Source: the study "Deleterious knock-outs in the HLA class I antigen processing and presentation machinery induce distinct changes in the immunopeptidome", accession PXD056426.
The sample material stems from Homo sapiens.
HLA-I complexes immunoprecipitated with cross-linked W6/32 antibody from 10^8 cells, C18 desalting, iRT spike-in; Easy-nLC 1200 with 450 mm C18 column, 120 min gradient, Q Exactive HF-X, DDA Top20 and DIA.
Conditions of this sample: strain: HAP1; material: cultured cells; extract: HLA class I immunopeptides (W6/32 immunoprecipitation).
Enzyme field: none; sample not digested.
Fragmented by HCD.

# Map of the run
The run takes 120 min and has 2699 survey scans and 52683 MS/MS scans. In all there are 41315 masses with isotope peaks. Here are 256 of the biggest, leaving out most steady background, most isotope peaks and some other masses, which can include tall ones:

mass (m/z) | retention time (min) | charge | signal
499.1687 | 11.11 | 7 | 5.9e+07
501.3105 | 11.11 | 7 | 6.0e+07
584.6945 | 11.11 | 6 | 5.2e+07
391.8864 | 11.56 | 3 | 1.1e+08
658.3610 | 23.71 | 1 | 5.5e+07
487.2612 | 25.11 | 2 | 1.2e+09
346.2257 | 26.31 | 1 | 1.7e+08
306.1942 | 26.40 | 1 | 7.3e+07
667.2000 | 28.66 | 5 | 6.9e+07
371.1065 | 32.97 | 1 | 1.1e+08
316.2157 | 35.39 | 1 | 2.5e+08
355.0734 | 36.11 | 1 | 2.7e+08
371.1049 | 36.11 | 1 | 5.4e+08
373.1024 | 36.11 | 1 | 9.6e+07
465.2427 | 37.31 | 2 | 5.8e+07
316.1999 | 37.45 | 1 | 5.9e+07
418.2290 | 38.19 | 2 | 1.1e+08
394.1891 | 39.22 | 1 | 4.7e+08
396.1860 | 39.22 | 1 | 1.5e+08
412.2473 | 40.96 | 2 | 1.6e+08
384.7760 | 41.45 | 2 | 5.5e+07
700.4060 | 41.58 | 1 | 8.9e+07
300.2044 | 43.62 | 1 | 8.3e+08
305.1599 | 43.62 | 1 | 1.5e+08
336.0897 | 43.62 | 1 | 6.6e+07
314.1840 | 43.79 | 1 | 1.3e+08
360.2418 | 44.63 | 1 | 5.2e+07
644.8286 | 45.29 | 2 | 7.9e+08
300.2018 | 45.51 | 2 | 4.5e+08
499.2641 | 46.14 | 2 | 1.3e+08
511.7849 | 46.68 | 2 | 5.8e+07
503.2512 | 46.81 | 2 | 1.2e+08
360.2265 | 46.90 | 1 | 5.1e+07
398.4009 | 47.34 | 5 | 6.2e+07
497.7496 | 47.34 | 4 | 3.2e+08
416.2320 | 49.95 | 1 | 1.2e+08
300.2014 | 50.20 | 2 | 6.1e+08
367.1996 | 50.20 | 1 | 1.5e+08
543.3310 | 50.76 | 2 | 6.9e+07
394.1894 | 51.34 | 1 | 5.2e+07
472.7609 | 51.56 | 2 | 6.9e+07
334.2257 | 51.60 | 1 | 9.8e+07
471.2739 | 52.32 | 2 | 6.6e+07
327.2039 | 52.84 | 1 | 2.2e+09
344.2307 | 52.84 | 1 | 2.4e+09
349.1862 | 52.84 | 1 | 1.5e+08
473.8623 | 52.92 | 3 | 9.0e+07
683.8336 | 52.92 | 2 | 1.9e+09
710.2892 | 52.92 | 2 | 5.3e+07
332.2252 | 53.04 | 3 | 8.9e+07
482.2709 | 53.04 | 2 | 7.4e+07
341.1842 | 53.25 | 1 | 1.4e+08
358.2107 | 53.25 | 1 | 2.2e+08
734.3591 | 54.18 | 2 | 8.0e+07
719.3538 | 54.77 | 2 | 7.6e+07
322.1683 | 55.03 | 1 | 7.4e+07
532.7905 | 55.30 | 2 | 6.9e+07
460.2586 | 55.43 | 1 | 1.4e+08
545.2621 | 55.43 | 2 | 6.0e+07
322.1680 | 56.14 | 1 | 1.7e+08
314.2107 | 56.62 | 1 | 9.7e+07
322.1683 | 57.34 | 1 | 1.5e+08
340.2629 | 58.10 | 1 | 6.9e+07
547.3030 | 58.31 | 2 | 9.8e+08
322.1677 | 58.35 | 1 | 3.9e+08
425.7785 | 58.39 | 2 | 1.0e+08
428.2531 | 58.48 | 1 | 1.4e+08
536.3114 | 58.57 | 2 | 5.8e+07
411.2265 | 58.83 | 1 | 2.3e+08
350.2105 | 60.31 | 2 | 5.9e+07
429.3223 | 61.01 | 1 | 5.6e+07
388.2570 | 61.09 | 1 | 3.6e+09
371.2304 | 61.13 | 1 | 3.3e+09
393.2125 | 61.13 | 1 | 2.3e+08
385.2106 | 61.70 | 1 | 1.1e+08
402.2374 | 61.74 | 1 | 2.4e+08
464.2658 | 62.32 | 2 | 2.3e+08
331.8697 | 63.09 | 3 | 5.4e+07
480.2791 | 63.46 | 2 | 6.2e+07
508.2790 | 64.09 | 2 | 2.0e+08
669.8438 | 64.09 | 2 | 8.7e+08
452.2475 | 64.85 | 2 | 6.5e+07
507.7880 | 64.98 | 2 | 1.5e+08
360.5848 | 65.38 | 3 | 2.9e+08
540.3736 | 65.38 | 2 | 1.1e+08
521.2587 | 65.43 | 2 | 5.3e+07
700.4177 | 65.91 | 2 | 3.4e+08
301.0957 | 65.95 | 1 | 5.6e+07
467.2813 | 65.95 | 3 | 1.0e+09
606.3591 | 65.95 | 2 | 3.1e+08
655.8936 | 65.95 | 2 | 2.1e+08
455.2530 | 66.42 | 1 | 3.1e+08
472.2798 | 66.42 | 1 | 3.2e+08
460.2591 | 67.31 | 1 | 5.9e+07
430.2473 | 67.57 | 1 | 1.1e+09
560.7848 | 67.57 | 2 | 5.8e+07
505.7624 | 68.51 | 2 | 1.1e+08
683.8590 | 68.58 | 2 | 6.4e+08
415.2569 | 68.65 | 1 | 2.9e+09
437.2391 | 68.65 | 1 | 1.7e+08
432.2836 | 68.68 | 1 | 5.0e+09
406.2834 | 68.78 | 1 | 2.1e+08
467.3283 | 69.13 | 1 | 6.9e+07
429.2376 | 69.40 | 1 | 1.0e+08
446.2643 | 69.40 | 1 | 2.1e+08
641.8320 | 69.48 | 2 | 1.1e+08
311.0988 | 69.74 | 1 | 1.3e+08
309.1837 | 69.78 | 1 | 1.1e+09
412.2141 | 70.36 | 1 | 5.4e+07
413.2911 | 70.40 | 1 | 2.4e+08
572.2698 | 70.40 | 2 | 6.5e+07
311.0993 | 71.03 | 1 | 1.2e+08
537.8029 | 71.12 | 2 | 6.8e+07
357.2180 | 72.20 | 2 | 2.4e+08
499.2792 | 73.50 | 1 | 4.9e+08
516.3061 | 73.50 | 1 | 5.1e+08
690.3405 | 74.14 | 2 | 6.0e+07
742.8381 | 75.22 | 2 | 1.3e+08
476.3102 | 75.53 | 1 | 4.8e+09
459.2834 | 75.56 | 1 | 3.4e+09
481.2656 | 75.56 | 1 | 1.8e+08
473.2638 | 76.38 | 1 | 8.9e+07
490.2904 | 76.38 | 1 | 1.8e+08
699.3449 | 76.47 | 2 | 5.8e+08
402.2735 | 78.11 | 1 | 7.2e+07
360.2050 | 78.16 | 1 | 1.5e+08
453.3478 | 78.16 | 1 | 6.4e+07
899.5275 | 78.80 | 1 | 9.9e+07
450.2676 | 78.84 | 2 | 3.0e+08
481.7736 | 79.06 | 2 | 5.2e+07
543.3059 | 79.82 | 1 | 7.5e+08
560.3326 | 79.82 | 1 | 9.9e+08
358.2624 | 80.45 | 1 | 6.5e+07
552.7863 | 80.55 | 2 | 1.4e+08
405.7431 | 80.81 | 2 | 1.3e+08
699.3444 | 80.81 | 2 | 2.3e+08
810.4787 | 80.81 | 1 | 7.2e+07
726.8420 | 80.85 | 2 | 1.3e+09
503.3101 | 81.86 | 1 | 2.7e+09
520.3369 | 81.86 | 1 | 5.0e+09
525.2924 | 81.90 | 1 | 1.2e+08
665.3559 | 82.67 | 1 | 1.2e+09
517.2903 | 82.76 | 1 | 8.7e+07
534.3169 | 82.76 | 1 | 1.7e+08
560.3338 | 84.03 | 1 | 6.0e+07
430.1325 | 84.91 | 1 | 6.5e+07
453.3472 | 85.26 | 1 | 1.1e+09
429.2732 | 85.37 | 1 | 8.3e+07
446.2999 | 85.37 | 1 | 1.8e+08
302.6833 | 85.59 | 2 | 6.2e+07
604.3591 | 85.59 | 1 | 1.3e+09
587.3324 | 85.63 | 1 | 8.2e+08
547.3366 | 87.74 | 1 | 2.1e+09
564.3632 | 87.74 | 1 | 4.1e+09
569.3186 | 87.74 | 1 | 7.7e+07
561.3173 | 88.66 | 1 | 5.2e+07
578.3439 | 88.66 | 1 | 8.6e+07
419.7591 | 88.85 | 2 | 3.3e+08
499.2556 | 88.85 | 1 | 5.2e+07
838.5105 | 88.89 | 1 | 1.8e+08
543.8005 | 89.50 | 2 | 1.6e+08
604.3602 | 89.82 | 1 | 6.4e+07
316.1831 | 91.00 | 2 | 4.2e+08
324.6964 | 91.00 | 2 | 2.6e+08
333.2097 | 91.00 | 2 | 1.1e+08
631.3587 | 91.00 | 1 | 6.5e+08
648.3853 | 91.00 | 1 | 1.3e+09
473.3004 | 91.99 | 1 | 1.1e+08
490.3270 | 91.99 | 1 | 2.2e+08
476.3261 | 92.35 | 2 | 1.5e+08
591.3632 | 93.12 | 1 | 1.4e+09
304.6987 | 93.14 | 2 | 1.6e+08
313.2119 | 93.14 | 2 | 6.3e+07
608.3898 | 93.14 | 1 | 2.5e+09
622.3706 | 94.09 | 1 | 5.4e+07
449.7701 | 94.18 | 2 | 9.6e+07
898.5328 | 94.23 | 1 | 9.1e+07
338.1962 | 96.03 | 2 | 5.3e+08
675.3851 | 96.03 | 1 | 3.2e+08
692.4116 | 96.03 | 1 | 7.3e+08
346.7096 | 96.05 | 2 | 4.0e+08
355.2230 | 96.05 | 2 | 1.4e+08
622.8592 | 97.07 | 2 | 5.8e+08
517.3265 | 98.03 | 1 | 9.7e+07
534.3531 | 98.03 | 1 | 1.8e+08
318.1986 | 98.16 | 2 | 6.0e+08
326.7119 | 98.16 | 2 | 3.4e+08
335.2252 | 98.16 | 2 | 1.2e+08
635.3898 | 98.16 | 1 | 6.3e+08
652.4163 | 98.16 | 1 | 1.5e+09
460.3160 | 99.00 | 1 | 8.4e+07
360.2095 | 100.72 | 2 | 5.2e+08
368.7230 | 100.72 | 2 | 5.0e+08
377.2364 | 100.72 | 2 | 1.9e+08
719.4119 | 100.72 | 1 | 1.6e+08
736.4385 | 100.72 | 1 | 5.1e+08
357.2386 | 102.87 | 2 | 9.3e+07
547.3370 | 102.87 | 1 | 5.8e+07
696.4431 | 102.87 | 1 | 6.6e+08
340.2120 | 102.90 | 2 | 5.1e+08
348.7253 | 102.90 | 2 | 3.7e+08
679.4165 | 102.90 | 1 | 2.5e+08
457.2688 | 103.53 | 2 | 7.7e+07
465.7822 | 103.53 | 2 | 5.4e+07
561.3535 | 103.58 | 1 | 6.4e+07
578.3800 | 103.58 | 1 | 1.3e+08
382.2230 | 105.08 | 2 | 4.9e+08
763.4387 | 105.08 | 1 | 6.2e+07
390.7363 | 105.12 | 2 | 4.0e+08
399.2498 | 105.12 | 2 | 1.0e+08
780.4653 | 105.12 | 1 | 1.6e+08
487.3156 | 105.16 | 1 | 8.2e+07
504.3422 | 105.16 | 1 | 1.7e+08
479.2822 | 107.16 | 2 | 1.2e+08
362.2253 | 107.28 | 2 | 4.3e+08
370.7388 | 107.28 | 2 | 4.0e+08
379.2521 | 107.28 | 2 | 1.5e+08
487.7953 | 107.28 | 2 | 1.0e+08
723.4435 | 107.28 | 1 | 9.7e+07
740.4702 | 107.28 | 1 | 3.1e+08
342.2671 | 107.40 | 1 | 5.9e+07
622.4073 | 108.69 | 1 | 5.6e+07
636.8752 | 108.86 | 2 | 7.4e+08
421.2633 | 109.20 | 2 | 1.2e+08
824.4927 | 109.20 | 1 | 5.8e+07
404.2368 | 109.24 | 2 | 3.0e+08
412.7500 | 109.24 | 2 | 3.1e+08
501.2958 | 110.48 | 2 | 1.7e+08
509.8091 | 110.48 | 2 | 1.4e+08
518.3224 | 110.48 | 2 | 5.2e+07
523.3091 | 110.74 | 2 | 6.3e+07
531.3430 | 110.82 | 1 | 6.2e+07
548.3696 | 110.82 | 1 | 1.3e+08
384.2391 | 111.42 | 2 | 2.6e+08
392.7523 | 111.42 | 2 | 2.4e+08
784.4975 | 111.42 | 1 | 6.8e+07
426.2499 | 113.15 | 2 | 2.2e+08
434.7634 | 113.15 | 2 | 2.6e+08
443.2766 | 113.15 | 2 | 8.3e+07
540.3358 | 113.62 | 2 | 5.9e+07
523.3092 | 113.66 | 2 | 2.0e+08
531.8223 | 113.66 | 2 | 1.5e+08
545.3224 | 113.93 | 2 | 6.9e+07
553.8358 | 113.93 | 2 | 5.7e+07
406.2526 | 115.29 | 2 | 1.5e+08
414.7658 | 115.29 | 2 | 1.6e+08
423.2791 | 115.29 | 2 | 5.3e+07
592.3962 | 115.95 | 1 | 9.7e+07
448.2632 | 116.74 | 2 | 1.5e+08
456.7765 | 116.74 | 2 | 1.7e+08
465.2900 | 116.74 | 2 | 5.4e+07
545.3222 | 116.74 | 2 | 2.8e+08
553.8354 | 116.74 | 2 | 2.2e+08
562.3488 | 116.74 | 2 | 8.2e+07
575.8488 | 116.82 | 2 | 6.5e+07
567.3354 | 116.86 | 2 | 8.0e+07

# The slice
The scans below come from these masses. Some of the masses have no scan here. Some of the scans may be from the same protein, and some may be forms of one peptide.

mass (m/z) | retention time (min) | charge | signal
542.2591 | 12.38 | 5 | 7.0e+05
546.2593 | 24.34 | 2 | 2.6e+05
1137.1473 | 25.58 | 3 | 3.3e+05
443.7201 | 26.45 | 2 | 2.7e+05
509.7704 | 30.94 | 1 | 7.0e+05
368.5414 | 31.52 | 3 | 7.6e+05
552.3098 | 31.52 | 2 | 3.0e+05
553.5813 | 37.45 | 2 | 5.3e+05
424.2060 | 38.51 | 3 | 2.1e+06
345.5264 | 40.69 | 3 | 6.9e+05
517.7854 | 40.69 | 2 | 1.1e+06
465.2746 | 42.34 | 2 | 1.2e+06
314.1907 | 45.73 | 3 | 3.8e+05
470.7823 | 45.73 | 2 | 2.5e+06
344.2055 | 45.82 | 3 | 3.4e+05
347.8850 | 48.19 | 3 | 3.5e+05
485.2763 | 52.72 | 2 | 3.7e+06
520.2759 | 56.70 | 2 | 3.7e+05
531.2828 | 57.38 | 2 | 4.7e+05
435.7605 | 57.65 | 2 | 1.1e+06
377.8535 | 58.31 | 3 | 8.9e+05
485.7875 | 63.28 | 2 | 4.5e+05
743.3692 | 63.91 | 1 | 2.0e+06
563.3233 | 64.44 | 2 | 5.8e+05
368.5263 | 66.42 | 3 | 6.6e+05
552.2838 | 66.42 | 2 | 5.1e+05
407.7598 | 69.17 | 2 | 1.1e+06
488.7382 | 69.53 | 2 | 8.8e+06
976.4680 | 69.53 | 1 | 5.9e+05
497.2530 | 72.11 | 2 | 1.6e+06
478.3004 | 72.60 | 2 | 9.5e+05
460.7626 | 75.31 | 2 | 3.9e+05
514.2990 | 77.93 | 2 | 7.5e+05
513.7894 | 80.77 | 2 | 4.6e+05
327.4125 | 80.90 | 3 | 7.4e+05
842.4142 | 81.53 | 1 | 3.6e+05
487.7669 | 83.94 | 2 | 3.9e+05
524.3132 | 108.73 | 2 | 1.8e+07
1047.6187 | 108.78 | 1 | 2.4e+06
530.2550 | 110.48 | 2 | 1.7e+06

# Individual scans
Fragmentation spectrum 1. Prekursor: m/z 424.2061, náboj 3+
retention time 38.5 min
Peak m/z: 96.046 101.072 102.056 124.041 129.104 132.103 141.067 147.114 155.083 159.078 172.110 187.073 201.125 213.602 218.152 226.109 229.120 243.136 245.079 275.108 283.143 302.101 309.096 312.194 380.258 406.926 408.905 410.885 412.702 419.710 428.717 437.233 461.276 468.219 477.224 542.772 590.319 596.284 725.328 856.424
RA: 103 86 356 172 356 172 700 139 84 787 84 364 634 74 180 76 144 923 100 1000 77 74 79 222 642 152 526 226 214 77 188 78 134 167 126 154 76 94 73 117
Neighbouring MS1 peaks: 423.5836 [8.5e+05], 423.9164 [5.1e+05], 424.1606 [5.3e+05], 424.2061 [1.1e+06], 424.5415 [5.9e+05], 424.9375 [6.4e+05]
What each peak is: 102.056 -> Imm-E; 132.103 -> y1; 159.078 -> a2; 187.073 -> b2; 243.136 -> y2-H2O; 302.101 -> b3; 419.710 -> y7-H2O++; 428.717 -> y7++; 542.772 -> y9++; 856.424 -> y7
Putative peptide: GEDLTKNHDEL (prob. 90%)

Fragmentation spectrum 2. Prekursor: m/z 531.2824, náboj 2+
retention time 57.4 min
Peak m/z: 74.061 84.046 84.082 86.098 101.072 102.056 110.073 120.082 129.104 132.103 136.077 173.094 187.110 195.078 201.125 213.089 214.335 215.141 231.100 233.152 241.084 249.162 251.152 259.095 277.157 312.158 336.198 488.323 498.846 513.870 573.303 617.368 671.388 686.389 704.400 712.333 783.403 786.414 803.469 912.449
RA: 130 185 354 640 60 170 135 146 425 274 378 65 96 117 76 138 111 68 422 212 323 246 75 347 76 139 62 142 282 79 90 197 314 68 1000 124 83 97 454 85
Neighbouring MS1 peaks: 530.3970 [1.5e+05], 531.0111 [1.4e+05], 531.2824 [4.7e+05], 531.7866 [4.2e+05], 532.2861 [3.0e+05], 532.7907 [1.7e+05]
What each peak is: 74.061 -> Imm-T; 84.046 -> Imm-E-H2O; 86.098 -> Imm-L/I; 102.056 -> a1; 132.103 -> y1; 187.110 -> internal-VS; 201.125 -> internal-VT; 215.141 -> y2-H2O; 231.100 -> a2; 233.152 -> y2; 241.084 -> b2-H2O; 259.095 -> b2; 488.323 -> y4; 617.368 -> y5; 686.389 -> y6-H2O; 704.400 -> y6; 712.333 -> b6-H2O; 803.469 -> y7; 912.449 -> b8-H2O
Putative peptide: EEVSERVTL (prob. 99%)

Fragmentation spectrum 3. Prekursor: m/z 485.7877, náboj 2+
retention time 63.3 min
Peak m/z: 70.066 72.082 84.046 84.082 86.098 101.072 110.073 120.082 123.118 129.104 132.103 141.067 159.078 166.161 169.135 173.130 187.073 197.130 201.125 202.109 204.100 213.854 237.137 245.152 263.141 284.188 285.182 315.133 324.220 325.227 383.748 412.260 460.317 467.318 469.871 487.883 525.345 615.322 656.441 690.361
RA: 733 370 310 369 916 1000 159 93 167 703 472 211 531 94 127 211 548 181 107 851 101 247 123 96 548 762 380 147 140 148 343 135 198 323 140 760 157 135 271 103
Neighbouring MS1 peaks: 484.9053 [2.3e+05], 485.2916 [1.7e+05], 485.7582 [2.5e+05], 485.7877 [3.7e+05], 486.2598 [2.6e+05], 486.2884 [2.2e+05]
What each peak is: 70.066 -> Imm-P; 72.082 -> Imm-V; 84.046 -> Imm-E-H2O; 84.082 -> Imm-K-NH3; 86.098 -> Imm-L/I; 101.072 -> Imm-Q; 132.103 -> y1; 159.078 -> a2; 187.073 -> b2; 315.133 -> b3; 325.227 -> internal-PVK; 383.748 -> y7-H2O++; 412.260 -> internal-PVKS; 460.317 -> y4; 525.345 -> internal-PVKSL; 656.441 -> y6
Putative peptide: GEQPVKSLL (prob. 99%)

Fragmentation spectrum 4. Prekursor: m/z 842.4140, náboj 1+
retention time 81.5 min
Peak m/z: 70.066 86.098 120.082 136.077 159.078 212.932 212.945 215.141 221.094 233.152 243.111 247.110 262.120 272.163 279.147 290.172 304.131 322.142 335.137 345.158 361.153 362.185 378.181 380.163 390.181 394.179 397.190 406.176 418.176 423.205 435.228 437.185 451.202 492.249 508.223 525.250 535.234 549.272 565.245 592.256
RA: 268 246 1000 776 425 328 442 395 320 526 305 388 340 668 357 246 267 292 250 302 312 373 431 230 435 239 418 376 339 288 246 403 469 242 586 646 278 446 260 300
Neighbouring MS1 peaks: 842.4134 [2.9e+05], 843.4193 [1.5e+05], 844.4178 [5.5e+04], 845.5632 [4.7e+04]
What each peak is: 86.098 -> Imm-L/I; 120.082 -> Imm-F; 136.077 -> Imm-Y; 215.141 -> y2-H2O; 233.152 -> y2; 262.120 -> internal-FGG; 272.163 -> y3-H2O; 290.172 -> y3; 304.131 -> internal-YGT-H2O; 322.142 -> internal-YGT; 335.137 -> internal-GGYG; 362.185 -> a5; 390.181 -> b5; 435.228 -> y4-H2O; 492.249 -> y5-H2O; 535.234 -> b6-H2O; 549.272 -> y6-H2O; 592.256 -> b7-H2O
Putative peptide: GAFGGYGTL (prob. 90%)

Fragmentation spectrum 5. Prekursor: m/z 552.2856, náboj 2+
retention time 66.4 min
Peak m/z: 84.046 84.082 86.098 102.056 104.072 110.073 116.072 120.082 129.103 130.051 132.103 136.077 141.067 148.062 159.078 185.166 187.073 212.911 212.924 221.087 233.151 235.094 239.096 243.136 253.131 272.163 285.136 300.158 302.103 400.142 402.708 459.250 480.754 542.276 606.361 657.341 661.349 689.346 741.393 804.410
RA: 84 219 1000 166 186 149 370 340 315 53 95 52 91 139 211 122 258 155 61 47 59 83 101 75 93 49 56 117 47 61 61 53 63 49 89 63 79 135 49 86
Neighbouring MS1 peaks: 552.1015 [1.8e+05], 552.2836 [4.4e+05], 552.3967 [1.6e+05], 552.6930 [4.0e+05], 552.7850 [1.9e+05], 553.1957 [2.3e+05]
What each peak is: 84.046 -> Imm-E-H2O; 84.082 -> Imm-K-NH3; 86.098 -> Imm-L/I; 102.056 -> Imm-E; 110.073 -> Imm-H; 116.072 -> y1; 120.082 -> Imm-F; 159.078 -> a2; 187.073 -> b2; 243.136 -> internal-EI; 253.131 -> y2; 272.163 -> a3; 285.136 -> internal-FH; 300.158 -> b3; 402.708 -> y6++; 459.250 -> y7++; 542.276 -> internal-EKFH; 657.341 -> y5; 804.410 -> y6
Putative peptide: GEIFEKFHP (prob. 99%)

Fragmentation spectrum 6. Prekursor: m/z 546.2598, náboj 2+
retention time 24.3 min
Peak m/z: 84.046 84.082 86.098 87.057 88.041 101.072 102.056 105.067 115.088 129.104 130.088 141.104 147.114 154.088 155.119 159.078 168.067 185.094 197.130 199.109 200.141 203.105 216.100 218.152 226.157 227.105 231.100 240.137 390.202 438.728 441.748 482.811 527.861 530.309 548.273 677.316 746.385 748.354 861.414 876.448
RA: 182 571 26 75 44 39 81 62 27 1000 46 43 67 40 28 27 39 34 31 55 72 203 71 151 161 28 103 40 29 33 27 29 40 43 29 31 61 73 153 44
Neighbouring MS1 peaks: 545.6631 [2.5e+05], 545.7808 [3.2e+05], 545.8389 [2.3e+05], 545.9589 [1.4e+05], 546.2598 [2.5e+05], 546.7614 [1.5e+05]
What each peak is: 84.046 -> Imm-E-H2O; 86.098 -> Imm-L/I; 87.057 -> Imm-N; 88.041 -> Imm-D; 101.072 -> Imm-Q; 102.056 -> Imm-E; 203.105 -> a2; 231.100 -> b2; 530.309 -> y4; 746.385 -> y6; 861.414 -> y7
Putative peptide: TEDSENQRL (prob. 90%); alternatively KAAAGEFADDP (prob. 5%)
Different peptides fit this precursor.

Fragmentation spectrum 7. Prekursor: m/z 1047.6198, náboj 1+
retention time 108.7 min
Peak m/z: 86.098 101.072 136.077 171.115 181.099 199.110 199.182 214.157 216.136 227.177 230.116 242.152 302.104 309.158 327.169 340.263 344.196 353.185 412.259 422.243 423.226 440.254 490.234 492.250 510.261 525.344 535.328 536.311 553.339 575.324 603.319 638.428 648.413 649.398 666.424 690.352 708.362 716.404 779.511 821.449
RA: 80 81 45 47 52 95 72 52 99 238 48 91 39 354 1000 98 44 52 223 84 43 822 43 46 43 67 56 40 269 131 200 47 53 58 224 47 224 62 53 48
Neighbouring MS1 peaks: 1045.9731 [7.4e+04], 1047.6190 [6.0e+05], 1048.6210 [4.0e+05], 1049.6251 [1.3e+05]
What each peak is: 86.098 -> Imm-L/I; 101.072 -> Imm-Q; 136.077 -> Imm-Y; 199.182 -> a2; 227.177 -> b2; 309.158 -> internal-PTQ-H2O; 327.169 -> internal-PTQ; 340.263 -> b3; 440.254 -> internal-LPTQ; 492.250 -> y4-H2O; 510.261 -> y4; 603.319 -> internal-PTQIY; 638.428 -> a6; 648.413 -> b6-H2O; 649.398 -> b6-NH3; 666.424 -> b6; 690.352 -> y6-H2O; 708.362 -> y6; 779.511 -> b7; 821.449 -> y7
Putative peptide: LLLPTQIYS (prob. 99%)

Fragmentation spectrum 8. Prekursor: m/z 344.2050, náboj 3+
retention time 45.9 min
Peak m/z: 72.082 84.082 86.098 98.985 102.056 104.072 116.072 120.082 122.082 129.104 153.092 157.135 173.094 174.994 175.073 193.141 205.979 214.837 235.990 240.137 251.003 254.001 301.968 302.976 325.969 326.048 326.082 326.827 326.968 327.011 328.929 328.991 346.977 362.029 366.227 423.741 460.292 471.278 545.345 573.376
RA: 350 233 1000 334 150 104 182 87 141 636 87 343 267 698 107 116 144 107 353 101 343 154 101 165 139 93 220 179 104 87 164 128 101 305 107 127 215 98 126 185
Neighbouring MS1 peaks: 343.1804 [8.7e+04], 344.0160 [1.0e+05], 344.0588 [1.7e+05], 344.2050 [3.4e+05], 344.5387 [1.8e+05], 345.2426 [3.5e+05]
What each peak is: 72.082 -> Imm-V; 84.082 -> Imm-K-NH3; 86.098 -> Imm-L/I; 102.056 -> Imm-E; 157.135 -> a2; 366.227 -> y6++; 423.741 -> y7++; 471.278 -> y8-H2O++; 545.345 -> y4
Putative peptide: ALDSVERKL (prob. 90%)

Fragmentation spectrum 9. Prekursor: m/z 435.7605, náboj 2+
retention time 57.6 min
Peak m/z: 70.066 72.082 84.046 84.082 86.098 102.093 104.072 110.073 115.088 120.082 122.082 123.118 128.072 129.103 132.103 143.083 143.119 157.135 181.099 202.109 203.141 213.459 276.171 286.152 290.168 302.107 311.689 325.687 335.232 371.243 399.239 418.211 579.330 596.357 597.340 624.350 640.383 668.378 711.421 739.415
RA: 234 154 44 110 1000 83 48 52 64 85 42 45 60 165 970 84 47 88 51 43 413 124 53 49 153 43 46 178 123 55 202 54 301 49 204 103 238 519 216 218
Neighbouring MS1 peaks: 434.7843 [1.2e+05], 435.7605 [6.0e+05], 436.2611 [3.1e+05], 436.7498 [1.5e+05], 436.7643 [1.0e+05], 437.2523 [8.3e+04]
What each peak is: 70.066 -> Imm-P; 84.046 -> Imm-E-H2O; 86.098 -> Imm-L/I; 115.088 -> internal-AA-CO; 132.103 -> y1; 143.083 -> internal-AA; 203.141 -> y2; 286.152 -> b2; 290.168 -> b5-H2O++; 325.687 -> b6-H2O++; 371.243 -> a3; 399.239 -> b3; 579.330 -> b5-H2O; 597.340 -> b5; 640.383 -> a6; 668.378 -> b6; 711.421 -> a7; 739.415 -> b7
Putative peptide: REIPTAAL (prob. 99%)

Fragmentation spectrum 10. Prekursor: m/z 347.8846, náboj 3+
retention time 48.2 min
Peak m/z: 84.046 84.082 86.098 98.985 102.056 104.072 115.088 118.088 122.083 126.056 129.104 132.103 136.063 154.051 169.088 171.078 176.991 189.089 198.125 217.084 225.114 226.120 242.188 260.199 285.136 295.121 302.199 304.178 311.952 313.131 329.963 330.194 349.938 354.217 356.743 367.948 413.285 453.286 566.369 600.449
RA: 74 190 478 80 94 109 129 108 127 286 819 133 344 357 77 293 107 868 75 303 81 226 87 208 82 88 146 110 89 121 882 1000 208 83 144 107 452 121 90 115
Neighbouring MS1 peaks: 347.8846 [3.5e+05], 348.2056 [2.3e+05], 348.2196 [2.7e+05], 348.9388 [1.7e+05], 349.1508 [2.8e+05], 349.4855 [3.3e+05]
What each peak is: 84.046 -> Imm-E-H2O; 84.082 -> Imm-K-NH3; 86.098 -> Imm-L/I; 102.056 -> Imm-E; 132.103 -> y1; 189.089 -> a2; 217.084 -> b2; 242.188 -> y2-H2O; 260.199 -> y2; 354.217 -> internal-PQK; 413.285 -> y7++; 453.286 -> internal-PQKV; 566.369 -> internal-PQKVI; 600.449 -> y5
Putative peptide: SEPQKVIKL (prob. 99%)

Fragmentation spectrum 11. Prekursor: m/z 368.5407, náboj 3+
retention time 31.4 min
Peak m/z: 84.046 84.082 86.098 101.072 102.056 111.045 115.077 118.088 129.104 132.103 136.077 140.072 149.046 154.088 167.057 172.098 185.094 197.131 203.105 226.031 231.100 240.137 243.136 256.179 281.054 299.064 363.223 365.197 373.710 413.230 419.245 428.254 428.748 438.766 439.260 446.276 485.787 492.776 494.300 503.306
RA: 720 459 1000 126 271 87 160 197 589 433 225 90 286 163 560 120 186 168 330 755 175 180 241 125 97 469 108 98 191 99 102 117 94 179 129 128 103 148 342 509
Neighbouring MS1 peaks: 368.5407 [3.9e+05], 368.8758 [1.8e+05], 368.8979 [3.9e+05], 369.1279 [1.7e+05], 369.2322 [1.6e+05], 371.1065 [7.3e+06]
What each peak is: 84.046 -> Imm-E-H2O; 84.082 -> Imm-K-NH3; 86.098 -> Imm-L/I; 101.072 -> Imm-Q; 102.056 -> Imm-E; 132.103 -> y1; 203.105 -> a2; 231.100 -> b2; 243.136 -> y2-H2O; 413.230 -> b7-H2O++; 428.254 -> y7-H2O++; 428.748 -> y7-NH3++; 492.776 -> y8-H2O++
Putative peptide: TEQKEKVEL (prob. 90%)

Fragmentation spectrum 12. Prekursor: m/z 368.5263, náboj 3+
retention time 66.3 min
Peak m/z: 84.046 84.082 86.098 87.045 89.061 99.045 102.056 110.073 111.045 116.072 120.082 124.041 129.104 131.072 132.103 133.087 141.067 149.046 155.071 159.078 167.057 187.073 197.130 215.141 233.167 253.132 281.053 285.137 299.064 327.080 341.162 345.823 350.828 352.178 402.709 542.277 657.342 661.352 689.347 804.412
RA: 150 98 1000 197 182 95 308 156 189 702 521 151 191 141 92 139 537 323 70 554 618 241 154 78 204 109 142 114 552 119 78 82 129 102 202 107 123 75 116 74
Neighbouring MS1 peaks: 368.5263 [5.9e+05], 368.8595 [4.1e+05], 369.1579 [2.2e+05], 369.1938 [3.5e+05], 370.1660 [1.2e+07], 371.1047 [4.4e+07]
The same neutral mass as scan 5, at another charge and at about the same time. Recurring here: that scan's b2, y1, y2, y5, y6 and y6++.
What each peak is: 84.046 -> Imm-E-H2O; 84.082 -> Imm-K-NH3; 86.098 -> Imm-L/I; 102.056 -> Imm-E; 110.073 -> Imm-H; 116.072 -> y1; 120.082 -> Imm-F; 159.078 -> a2; 187.073 -> b2; 253.132 -> y2; 402.709 -> y6++; 542.277 -> internal-EKFH; 657.342 -> y5; 804.412 -> y6
Putative peptide: GEIFEKFHP (prob. 99%)

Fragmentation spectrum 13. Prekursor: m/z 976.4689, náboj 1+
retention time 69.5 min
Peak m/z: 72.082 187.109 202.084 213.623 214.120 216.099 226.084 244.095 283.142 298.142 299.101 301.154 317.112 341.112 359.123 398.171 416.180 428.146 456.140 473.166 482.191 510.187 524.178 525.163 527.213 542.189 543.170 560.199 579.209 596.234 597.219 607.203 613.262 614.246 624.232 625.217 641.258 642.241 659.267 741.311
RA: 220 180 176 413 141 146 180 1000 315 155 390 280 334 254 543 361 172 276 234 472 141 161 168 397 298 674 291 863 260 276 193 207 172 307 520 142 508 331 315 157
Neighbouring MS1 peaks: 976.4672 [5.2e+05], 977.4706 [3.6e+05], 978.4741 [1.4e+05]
What each peak is: 72.082 -> Imm-V; 187.109 -> internal-SV; 202.084 -> internal-NS; 216.099 -> a2; 244.095 -> b2; 283.142 -> internal-NSV-H2O; 299.101 -> internal-DNS-H2O; 301.154 -> internal-NSV; 317.112 -> internal-DNS; 359.123 -> b3; 416.180 -> internal-DNSV; 456.140 -> b4-NH3; 473.166 -> b4; 542.189 -> b5-H2O; 543.170 -> b5-NH3; 560.199 -> b5; 641.258 -> b6-H2O; 642.241 -> b6-NH3; 659.267 -> b6; 741.311 -> b7-NH3
Putative peptide: NEDNSVVSL (prob. 99%)

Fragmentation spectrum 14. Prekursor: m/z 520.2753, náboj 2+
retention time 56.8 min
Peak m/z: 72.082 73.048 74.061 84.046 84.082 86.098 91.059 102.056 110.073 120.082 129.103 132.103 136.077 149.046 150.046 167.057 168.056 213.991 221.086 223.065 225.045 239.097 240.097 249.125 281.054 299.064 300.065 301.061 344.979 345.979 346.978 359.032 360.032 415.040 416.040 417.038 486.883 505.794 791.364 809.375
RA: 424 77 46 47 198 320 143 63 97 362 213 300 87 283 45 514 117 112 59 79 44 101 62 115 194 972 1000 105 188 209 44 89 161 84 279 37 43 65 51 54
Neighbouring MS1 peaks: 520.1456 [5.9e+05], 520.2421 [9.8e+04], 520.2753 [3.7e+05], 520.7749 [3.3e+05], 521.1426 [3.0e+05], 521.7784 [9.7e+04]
What each peak is: 72.082 -> Imm-V; 74.061 -> Imm-T; 84.046 -> Imm-E-H2O; 84.082 -> Imm-K-NH3; 86.098 -> Imm-L/I; 102.056 -> Imm-E; 120.082 -> Imm-F; 132.103 -> y1; 249.125 -> a2; 791.364 -> b7-H2O; 809.375 -> b7
Putative peptide: FEDKTTSVL (prob. 90%)

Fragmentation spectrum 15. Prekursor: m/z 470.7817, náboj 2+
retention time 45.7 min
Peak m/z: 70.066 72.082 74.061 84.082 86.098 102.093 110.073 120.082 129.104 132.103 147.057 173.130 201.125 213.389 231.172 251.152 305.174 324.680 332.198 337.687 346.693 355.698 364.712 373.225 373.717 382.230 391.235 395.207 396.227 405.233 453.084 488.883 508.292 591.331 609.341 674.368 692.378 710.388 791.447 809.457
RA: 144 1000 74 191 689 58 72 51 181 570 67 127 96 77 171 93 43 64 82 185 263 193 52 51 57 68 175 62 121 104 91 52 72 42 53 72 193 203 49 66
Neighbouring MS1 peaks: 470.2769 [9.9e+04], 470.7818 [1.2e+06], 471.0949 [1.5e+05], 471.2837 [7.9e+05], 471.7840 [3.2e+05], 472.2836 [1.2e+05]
What each peak is: 72.082 -> Imm-V; 74.061 -> Imm-T; 84.082 -> Imm-K-NH3; 86.098 -> Imm-L/I; 110.073 -> Imm-H; 132.103 -> y1; 173.130 -> internal-TV-CO; 201.125 -> internal-TV; 231.172 -> y2; 251.152 -> internal-HL; 305.174 -> b5++; 346.693 -> b6-H2O++; 355.698 -> b6++; 395.207 -> b3; 396.227 -> b7-H2O++; 405.233 -> b7++; 508.292 -> b4; 591.331 -> b5-H2O; 609.341 -> b5; 692.378 -> b6-H2O; 710.388 -> b6; 791.447 -> b7-H2O; 809.457 -> b7
Putative peptide: KEHLTTVL (prob. 99%)

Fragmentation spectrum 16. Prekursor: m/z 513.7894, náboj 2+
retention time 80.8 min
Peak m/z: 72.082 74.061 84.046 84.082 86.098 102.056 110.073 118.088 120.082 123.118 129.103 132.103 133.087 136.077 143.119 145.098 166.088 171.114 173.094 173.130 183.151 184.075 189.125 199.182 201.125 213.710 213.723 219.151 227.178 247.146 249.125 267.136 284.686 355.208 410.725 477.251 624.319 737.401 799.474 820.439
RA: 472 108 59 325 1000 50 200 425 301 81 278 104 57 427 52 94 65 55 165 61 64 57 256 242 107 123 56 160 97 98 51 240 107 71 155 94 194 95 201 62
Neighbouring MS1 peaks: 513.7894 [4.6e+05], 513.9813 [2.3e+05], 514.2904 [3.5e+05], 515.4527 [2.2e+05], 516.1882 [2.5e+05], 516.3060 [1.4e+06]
What each peak is: 72.082 -> Imm-V; 74.061 -> Imm-T; 84.046 -> Imm-E-H2O; 86.098 -> Imm-L/I; 102.056 -> Imm-E; 110.073 -> Imm-H; 118.088 -> y1; 120.082 -> Imm-F; 145.098 -> internal-TA-CO; 171.114 -> y2-H2O; 173.094 -> internal-TA; 183.151 -> a2; 189.125 -> y2; 410.725 -> b7-H2O++; 477.251 -> b4; 624.319 -> b5; 737.401 -> b6; 820.439 -> b7-H2O
Putative peptide: PLHEFITAV (prob. 99%)

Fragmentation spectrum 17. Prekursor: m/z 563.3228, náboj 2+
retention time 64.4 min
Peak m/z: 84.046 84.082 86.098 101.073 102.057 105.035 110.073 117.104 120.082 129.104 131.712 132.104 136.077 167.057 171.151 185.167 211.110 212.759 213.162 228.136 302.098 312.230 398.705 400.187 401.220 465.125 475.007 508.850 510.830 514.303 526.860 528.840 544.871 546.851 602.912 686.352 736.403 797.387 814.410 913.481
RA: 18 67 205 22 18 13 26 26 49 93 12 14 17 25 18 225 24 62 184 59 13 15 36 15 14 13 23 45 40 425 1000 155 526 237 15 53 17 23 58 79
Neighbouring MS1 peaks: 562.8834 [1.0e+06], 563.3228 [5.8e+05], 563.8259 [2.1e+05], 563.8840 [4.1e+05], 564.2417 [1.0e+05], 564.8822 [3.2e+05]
What each peak is: 84.046 -> Imm-E-H2O; 86.098 -> Imm-L/I; 101.073 -> Imm-Q; 102.057 -> Imm-E; 132.104 -> y1; 185.167 -> a2; 213.162 -> b2; 312.230 -> b3; 398.705 -> y7-H2O++; 400.187 -> internal-VQGD; 514.303 -> y4; 686.352 -> y6; 797.387 -> y7-NH3; 814.410 -> y7; 913.481 -> y8
Putative peptide: LVVQGDPREL (prob. 99%)

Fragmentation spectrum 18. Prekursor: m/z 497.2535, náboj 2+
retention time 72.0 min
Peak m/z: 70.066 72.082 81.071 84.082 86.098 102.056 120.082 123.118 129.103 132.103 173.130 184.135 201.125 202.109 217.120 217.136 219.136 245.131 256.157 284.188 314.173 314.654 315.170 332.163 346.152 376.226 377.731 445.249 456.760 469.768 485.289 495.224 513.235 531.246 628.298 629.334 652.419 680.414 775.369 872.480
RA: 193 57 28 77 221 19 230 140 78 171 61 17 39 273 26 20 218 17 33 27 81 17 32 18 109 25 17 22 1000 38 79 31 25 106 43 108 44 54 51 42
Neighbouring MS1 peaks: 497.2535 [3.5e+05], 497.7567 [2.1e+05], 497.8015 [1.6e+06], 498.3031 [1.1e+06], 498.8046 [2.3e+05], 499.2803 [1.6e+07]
What each peak is: 70.066 -> Imm-P; 84.082 -> Imm-K-NH3; 86.098 -> Imm-L/I; 102.056 -> Imm-E; 120.082 -> Imm-F; 132.103 -> y1; 201.125 -> y2-H2O; 219.136 -> y2; 314.654 -> b6++; 332.163 -> internal-PFS; 445.249 -> y4-H2O; 513.235 -> b5-H2O; 531.246 -> b5; 628.298 -> b6; 775.369 -> b7
Putative peptide: KEASDPFSL (prob. 99%)

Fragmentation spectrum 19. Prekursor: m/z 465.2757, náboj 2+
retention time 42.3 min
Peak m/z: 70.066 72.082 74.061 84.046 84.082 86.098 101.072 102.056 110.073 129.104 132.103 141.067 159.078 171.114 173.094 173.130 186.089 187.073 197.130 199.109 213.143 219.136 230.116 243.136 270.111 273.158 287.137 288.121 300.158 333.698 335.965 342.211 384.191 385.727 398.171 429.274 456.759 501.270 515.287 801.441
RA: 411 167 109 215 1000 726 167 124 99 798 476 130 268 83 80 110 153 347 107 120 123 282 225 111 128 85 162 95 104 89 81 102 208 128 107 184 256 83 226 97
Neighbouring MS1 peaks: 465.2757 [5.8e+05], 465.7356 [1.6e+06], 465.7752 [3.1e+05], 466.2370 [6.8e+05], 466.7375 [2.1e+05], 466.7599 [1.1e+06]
What each peak is: 70.066 -> Imm-P; 84.046 -> Imm-E-H2O; 84.082 -> Imm-K-NH3; 86.098 -> Imm-L/I; 102.056 -> Imm-E; 132.103 -> y1; 219.136 -> y2; 429.274 -> y4; 456.759 -> precursor-NH3++; 501.270 -> b4; 801.441 -> y7
Putative peptide: KEDKPLSL (prob. 99%)

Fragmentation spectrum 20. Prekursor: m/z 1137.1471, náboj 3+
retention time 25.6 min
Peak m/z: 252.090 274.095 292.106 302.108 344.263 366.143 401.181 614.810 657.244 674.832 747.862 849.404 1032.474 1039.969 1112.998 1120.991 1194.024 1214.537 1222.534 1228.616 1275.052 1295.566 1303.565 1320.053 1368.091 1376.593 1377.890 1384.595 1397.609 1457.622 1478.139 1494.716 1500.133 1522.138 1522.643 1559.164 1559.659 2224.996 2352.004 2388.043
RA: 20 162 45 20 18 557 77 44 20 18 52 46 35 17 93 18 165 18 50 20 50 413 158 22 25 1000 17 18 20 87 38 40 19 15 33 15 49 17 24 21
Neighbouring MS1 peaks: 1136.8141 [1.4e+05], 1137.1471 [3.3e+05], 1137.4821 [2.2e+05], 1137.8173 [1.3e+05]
What each peak is: none
Putative peptide: no peptide assigned

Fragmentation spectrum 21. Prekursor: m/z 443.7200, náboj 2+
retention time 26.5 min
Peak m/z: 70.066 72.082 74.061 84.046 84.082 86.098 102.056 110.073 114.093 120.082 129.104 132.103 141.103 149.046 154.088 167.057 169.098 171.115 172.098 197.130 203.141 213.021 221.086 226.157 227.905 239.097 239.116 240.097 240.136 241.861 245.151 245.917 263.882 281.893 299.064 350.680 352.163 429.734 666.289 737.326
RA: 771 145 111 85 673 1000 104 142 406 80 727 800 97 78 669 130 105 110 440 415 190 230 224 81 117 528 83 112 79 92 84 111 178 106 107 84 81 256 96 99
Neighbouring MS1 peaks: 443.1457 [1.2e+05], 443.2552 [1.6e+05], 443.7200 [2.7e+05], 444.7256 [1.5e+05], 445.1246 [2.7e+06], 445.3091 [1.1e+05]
What each peak is: 74.061 -> Imm-T; 84.046 -> Imm-E-H2O; 86.098 -> Imm-L/I; 102.056 -> Imm-E; 110.073 -> Imm-H; 114.093 -> y1-H2O; 132.103 -> y1; 203.141 -> y2; 350.680 -> y7++; 666.289 -> b7-H2O; 737.326 -> b8-H2O
Putative peptide: GETHTGTAL (prob. 90%)

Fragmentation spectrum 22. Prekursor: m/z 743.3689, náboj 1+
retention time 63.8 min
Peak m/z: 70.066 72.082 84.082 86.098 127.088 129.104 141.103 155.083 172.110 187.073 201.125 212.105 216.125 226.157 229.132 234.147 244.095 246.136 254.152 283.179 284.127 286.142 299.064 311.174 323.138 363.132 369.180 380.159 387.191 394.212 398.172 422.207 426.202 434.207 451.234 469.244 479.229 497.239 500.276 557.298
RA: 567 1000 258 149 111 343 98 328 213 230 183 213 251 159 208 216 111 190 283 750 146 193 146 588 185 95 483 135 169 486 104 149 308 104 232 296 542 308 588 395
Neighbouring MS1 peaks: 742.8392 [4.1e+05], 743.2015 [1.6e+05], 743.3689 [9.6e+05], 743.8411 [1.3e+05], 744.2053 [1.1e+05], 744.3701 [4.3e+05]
What each peak is: 70.066 -> Imm-P; 72.082 -> Imm-V; 86.098 -> Imm-L/I; 187.073 -> b2; 212.105 -> internal-GPG; 244.095 -> b3; 254.152 -> internal-PGV; 284.127 -> internal-EGP; 311.174 -> internal-GPGV; 323.138 -> b4-H2O; 369.180 -> internal-PGVD; 380.159 -> b5-H2O; 398.172 -> b5; 469.244 -> a6; 479.229 -> b6-H2O; 497.239 -> b6; 500.276 -> y5; 557.298 -> y6
Putative peptide: GEGPGVDL (prob. 99%)

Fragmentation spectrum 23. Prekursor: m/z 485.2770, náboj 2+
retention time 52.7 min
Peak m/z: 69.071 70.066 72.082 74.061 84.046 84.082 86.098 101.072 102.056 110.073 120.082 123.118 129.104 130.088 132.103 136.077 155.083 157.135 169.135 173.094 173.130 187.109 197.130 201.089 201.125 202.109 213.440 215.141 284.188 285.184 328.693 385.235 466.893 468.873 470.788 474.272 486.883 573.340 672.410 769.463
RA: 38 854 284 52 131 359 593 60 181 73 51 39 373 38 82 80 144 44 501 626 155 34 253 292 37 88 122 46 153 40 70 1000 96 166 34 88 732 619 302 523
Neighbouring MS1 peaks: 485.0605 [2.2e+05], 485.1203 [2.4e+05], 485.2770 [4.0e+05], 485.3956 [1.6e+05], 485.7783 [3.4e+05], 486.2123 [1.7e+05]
What each peak is: 70.066 -> Imm-P; 72.082 -> Imm-V; 84.046 -> Imm-E-H2O; 86.098 -> Imm-L/I; 102.056 -> Imm-E; 132.103 -> y1; 169.135 -> internal-PV-CO; 173.094 -> a2; 197.130 -> internal-PV; 201.089 -> b2; 385.235 -> y7++; 474.272 -> y4; 573.340 -> y5; 672.410 -> y6; 769.463 -> y7
Putative peptide: AEPVVREGL (prob. 99%)

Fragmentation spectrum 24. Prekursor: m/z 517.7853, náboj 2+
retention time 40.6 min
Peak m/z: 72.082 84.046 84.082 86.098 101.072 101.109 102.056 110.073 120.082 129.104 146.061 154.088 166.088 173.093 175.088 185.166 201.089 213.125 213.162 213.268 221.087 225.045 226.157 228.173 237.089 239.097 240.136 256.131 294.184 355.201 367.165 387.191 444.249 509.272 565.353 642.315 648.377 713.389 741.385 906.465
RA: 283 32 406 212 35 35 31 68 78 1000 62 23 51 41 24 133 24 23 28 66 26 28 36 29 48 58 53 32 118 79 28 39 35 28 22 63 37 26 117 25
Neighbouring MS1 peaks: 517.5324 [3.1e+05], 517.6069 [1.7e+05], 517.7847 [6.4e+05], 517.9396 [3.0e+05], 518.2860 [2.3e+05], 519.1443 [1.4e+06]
What each peak is: 72.082 -> Imm-V; 84.046 -> Imm-E-H2O; 84.082 -> Imm-K-NH3; 101.109 -> a1; 102.056 -> Imm-E; 120.082 -> Imm-F; 166.088 -> y1; 240.136 -> b2-H2O; 256.131 -> internal-PSA; 294.184 -> y2; 355.201 -> internal-PSAV; 387.191 -> b3; 509.272 -> precursor-NH3++; 642.315 -> b6; 648.377 -> y6; 713.389 -> a7; 741.385 -> b7; 906.465 -> y8
Putative peptide: KEEPSAVKF (prob. 99%)

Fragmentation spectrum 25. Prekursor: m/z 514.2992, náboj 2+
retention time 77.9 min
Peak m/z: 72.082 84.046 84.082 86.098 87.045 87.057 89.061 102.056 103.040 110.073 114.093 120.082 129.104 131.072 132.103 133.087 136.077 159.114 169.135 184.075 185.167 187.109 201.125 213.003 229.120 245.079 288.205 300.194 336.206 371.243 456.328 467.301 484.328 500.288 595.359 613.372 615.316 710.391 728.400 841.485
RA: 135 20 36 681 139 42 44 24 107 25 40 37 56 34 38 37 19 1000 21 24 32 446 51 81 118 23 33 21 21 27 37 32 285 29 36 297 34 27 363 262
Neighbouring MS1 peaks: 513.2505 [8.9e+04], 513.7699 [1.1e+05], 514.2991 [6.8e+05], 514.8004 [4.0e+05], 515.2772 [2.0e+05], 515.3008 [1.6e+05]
What each peak is: 72.082 -> Imm-V; 84.046 -> Imm-E-H2O; 86.098 -> Imm-L/I; 102.056 -> Imm-E; 114.093 -> y1-H2O; 132.103 -> y1; 159.114 -> a2; 187.109 -> b2; 201.125 -> internal-ID-CO; 229.120 -> internal-ID; 245.079 -> internal-DE; 288.205 -> y2; 300.194 -> b3; 467.301 -> y4-NH3; 484.328 -> y4; 595.359 -> y5-H2O; 613.372 -> y5; 710.391 -> y6-H2O; 728.400 -> y6; 841.485 -> y7
Putative peptide: SVIDEPVRL (prob. 99%)

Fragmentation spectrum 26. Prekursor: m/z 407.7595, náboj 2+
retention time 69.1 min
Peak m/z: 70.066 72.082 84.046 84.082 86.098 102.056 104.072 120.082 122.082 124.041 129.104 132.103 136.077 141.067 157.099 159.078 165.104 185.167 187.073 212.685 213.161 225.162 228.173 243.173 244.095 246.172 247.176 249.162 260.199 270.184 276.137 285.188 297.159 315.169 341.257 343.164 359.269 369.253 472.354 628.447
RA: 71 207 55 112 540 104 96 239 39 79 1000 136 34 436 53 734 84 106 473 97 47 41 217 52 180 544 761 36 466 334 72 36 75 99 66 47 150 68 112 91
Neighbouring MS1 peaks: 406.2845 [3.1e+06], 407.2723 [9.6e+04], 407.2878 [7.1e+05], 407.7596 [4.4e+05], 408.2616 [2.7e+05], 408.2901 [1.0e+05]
What each peak is: 72.082 -> Imm-V; 84.046 -> Imm-E-H2O; 84.082 -> Imm-K-NH3; 86.098 -> Imm-L/I; 102.056 -> Imm-E; 129.104 -> internal-GV-CO; 132.103 -> y1; 157.099 -> internal-GV; 159.078 -> a2; 185.167 -> internal-VI-CO; 187.073 -> b2; 213.161 -> internal-VI; 228.173 -> internal-VK; 243.173 -> y2-NH3; 244.095 -> b3; 260.199 -> y2; 270.184 -> internal-GVI; 315.169 -> a4; 341.257 -> y3-H2O; 343.164 -> b4; 359.269 -> y3; 369.253 -> internal-GVIV; 472.354 -> y4; 628.447 -> y6
Putative peptide: GEGVIVKI (prob. 98%)

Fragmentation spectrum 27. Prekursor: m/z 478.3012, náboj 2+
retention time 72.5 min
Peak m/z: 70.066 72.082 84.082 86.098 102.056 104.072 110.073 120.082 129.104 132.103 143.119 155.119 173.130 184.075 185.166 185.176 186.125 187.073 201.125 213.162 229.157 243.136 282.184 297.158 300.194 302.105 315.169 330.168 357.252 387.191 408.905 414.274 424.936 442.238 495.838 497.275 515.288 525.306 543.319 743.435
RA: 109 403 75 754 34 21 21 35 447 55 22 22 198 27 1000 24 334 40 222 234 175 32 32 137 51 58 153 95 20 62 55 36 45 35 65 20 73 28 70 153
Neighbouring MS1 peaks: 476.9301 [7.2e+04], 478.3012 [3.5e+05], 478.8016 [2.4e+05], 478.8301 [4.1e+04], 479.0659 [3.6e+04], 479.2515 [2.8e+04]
What each peak is: 70.066 -> Imm-P; 72.082 -> Imm-V; 84.082 -> Imm-K-NH3; 86.098 -> Imm-L/I; 102.056 -> Imm-E; 132.103 -> y1; 173.130 -> internal-IS-CO; 185.166 -> a2; 186.125 -> internal-GK; 187.073 -> internal-EG; 201.125 -> internal-IS; 213.162 -> b2; 229.157 -> y2; 243.136 -> internal-LE; 282.184 -> b3-H2O; 297.158 -> internal-EGK-H2O; 300.194 -> b3; 315.169 -> internal-EGK; 330.168 -> internal-SLE; 357.252 -> y3; 387.191 -> internal-SLEG; 414.274 -> y4; 525.306 -> y5-H2O; 543.319 -> y5; 743.435 -> y7
Putative peptide: VISLEGKPL (prob. 99%)

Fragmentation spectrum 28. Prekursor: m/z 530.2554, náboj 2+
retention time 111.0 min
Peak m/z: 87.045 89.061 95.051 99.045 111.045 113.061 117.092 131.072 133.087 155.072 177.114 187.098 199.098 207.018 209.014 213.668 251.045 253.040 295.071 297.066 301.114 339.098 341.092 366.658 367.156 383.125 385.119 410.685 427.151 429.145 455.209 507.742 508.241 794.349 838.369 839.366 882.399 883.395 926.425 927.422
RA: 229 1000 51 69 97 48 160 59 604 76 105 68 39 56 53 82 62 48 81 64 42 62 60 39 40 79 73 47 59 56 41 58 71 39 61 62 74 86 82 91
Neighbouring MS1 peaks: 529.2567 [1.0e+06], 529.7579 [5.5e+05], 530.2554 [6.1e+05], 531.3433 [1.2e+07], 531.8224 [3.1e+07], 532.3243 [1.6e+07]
What each peak is: none
Putative peptide: no reliable match

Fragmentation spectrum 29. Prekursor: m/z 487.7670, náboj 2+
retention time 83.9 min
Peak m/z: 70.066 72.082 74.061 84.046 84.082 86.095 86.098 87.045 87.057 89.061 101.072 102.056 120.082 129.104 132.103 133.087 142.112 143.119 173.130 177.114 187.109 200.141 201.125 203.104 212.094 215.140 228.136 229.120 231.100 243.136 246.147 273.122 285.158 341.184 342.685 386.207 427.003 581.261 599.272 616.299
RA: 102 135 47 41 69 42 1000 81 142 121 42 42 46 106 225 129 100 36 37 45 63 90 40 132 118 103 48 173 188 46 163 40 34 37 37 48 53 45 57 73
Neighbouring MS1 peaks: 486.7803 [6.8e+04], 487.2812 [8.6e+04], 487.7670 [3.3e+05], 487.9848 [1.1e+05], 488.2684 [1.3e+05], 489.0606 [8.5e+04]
What each peak is: 74.061 -> a1; 84.046 -> Imm-E-H2O; 86.098 -> Imm-L/I; 87.057 -> Imm-N; 102.056 -> Imm-E; 132.103 -> y1; 203.104 -> a2; 215.140 -> internal-IT; 228.136 -> y2-H2O; 229.120 -> y2-NH3; 231.100 -> b2; 243.136 -> internal-EI; 246.147 -> y2; 273.122 -> internal-TNG; 285.158 -> internal-NGI; 386.207 -> internal-ITNG; 599.272 -> b6-NH3; 616.299 -> b6
Putative peptide: TEITNGINL (prob. 99%)

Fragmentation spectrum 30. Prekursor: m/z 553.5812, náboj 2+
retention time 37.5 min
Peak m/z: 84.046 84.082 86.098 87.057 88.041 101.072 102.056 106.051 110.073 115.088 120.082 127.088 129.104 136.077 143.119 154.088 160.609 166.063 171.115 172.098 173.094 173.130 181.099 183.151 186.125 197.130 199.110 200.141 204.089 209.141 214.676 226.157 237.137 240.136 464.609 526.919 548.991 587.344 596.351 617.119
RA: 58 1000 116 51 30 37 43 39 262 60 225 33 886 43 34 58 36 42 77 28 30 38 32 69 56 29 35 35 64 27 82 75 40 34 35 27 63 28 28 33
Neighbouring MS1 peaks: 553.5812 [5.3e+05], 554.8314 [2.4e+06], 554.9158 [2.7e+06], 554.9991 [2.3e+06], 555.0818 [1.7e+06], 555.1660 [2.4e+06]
What each peak is: none
Putative peptide: unassigned

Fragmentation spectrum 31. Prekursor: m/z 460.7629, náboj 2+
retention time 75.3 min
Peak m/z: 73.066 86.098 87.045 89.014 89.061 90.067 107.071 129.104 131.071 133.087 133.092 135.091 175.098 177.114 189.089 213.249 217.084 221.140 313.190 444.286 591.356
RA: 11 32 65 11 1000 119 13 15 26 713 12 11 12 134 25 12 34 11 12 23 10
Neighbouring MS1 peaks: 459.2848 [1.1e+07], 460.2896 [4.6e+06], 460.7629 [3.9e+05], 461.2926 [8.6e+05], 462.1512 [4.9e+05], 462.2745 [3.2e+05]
What each peak is: 86.098 -> Imm-L/I; 189.089 -> a2; 217.084 -> b2; 444.286 -> y4; 591.356 -> y5
Putative peptide: SEIFPSKL (prob. 90%)

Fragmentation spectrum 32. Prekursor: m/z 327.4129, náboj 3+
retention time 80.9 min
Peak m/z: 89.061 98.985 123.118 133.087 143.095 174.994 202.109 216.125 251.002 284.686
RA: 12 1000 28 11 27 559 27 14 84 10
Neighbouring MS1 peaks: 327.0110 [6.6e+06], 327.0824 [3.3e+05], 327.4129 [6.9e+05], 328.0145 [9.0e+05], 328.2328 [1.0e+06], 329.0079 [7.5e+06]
What each peak is: none
Putative peptide: none found

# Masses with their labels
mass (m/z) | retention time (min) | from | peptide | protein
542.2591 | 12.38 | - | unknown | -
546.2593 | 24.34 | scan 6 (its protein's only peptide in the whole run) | TEDSENQRL | E2F3 (rests on one peptide)
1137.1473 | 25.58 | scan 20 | unknown | -
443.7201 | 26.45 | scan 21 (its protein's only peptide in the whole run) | GETHTGTAL | ARMH4 (rests on one peptide)
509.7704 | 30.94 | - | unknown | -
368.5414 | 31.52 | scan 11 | TEQKEKVEL | DBF4
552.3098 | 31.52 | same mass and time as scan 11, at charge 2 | TEQKEKVEL | DBF4
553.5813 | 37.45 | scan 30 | unknown | -
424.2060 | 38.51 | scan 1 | GEDLTKNHDEL | RCN1
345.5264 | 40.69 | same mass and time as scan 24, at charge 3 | KEEPSAVKF | MKI67
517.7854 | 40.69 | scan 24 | KEEPSAVKF | MKI67
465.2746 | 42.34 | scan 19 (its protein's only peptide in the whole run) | KEDKPLSL | SNAPC1 (rests on one peptide)
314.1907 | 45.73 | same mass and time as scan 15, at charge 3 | KEHLTTVL | ORC3
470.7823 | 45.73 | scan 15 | KEHLTTVL | ORC3
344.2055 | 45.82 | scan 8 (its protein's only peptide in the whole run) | ALDSVERKL | EXOSC5 (rests on one peptide)
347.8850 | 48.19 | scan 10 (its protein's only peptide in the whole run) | SEPQKVIKL | ARHGEF10 (rests on one peptide)
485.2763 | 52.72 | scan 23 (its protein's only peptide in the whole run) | AEPVVREGL | TXNDC17 (rests on one peptide)
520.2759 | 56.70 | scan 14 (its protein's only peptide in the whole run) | FEDKTTSVL | TTC27 (rests on one peptide)
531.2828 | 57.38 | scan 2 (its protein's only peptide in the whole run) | EEVSERVTL | ODR4 (rests on one peptide)
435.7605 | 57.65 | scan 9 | REIPTAAL | ORC3
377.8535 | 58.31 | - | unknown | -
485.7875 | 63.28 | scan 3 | GEQPVKSLL | PFAS
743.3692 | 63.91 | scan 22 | GEGPGVDL | NAPRT
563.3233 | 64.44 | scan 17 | LVVQGDPREL | SORL1
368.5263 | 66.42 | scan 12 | GEIFEKFHP | NDUFC2
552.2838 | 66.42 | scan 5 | GEIFEKFHP | NDUFC2
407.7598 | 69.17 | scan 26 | GEGVIVKI | EIF3CL (or a close relative)
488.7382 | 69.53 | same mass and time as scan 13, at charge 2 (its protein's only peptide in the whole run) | NEDNSVVSL | VCP (rests on one peptide)
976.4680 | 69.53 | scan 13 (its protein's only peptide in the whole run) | NEDNSVVSL | VCP (rests on one peptide)
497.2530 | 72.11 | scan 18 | KEASDPFSL | NCAPG2
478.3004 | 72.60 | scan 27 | VISLEGKPL | CFL1
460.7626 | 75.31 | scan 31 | SEIFPSKL | DPH1
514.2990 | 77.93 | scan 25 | SVIDEPVRL | MKI67
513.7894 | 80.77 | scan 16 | PLHEFITAV | NCAPG2
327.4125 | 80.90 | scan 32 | unknown | -
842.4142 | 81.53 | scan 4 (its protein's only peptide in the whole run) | GAFGGYGTL | MAGED4 (rests on one peptide)
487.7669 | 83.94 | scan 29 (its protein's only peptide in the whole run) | TEITNGINL | TOPBP1 (rests on one peptide)
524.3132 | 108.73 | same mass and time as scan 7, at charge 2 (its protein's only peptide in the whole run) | LLLPTQIYS | CD24 (rests on one peptide)
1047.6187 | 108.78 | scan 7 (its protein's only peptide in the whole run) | LLLPTQIYS | CD24 (rests on one peptide)
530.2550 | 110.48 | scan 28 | unknown | -

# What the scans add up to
- Scans 9 and 15: 2 peptides of Origin recognition complex subunit 3 (ORC3, Q9UBD5). These scans cover residues 98-105 and 282-289 of its 711 residues.
- Scans 16 and 18: 2 peptides of Condensin-2 complex subunit G2 (NCAPG2, Q86XI2). These scans cover residues 27-35 and 986-994 of its 1143 residues.
- Scans 24 and 25: 2 peptides of Proliferation marker protein Ki-67 (MKI67, P46013). These scans cover residues 74-82 and 2734-2742 of its 3256 residues.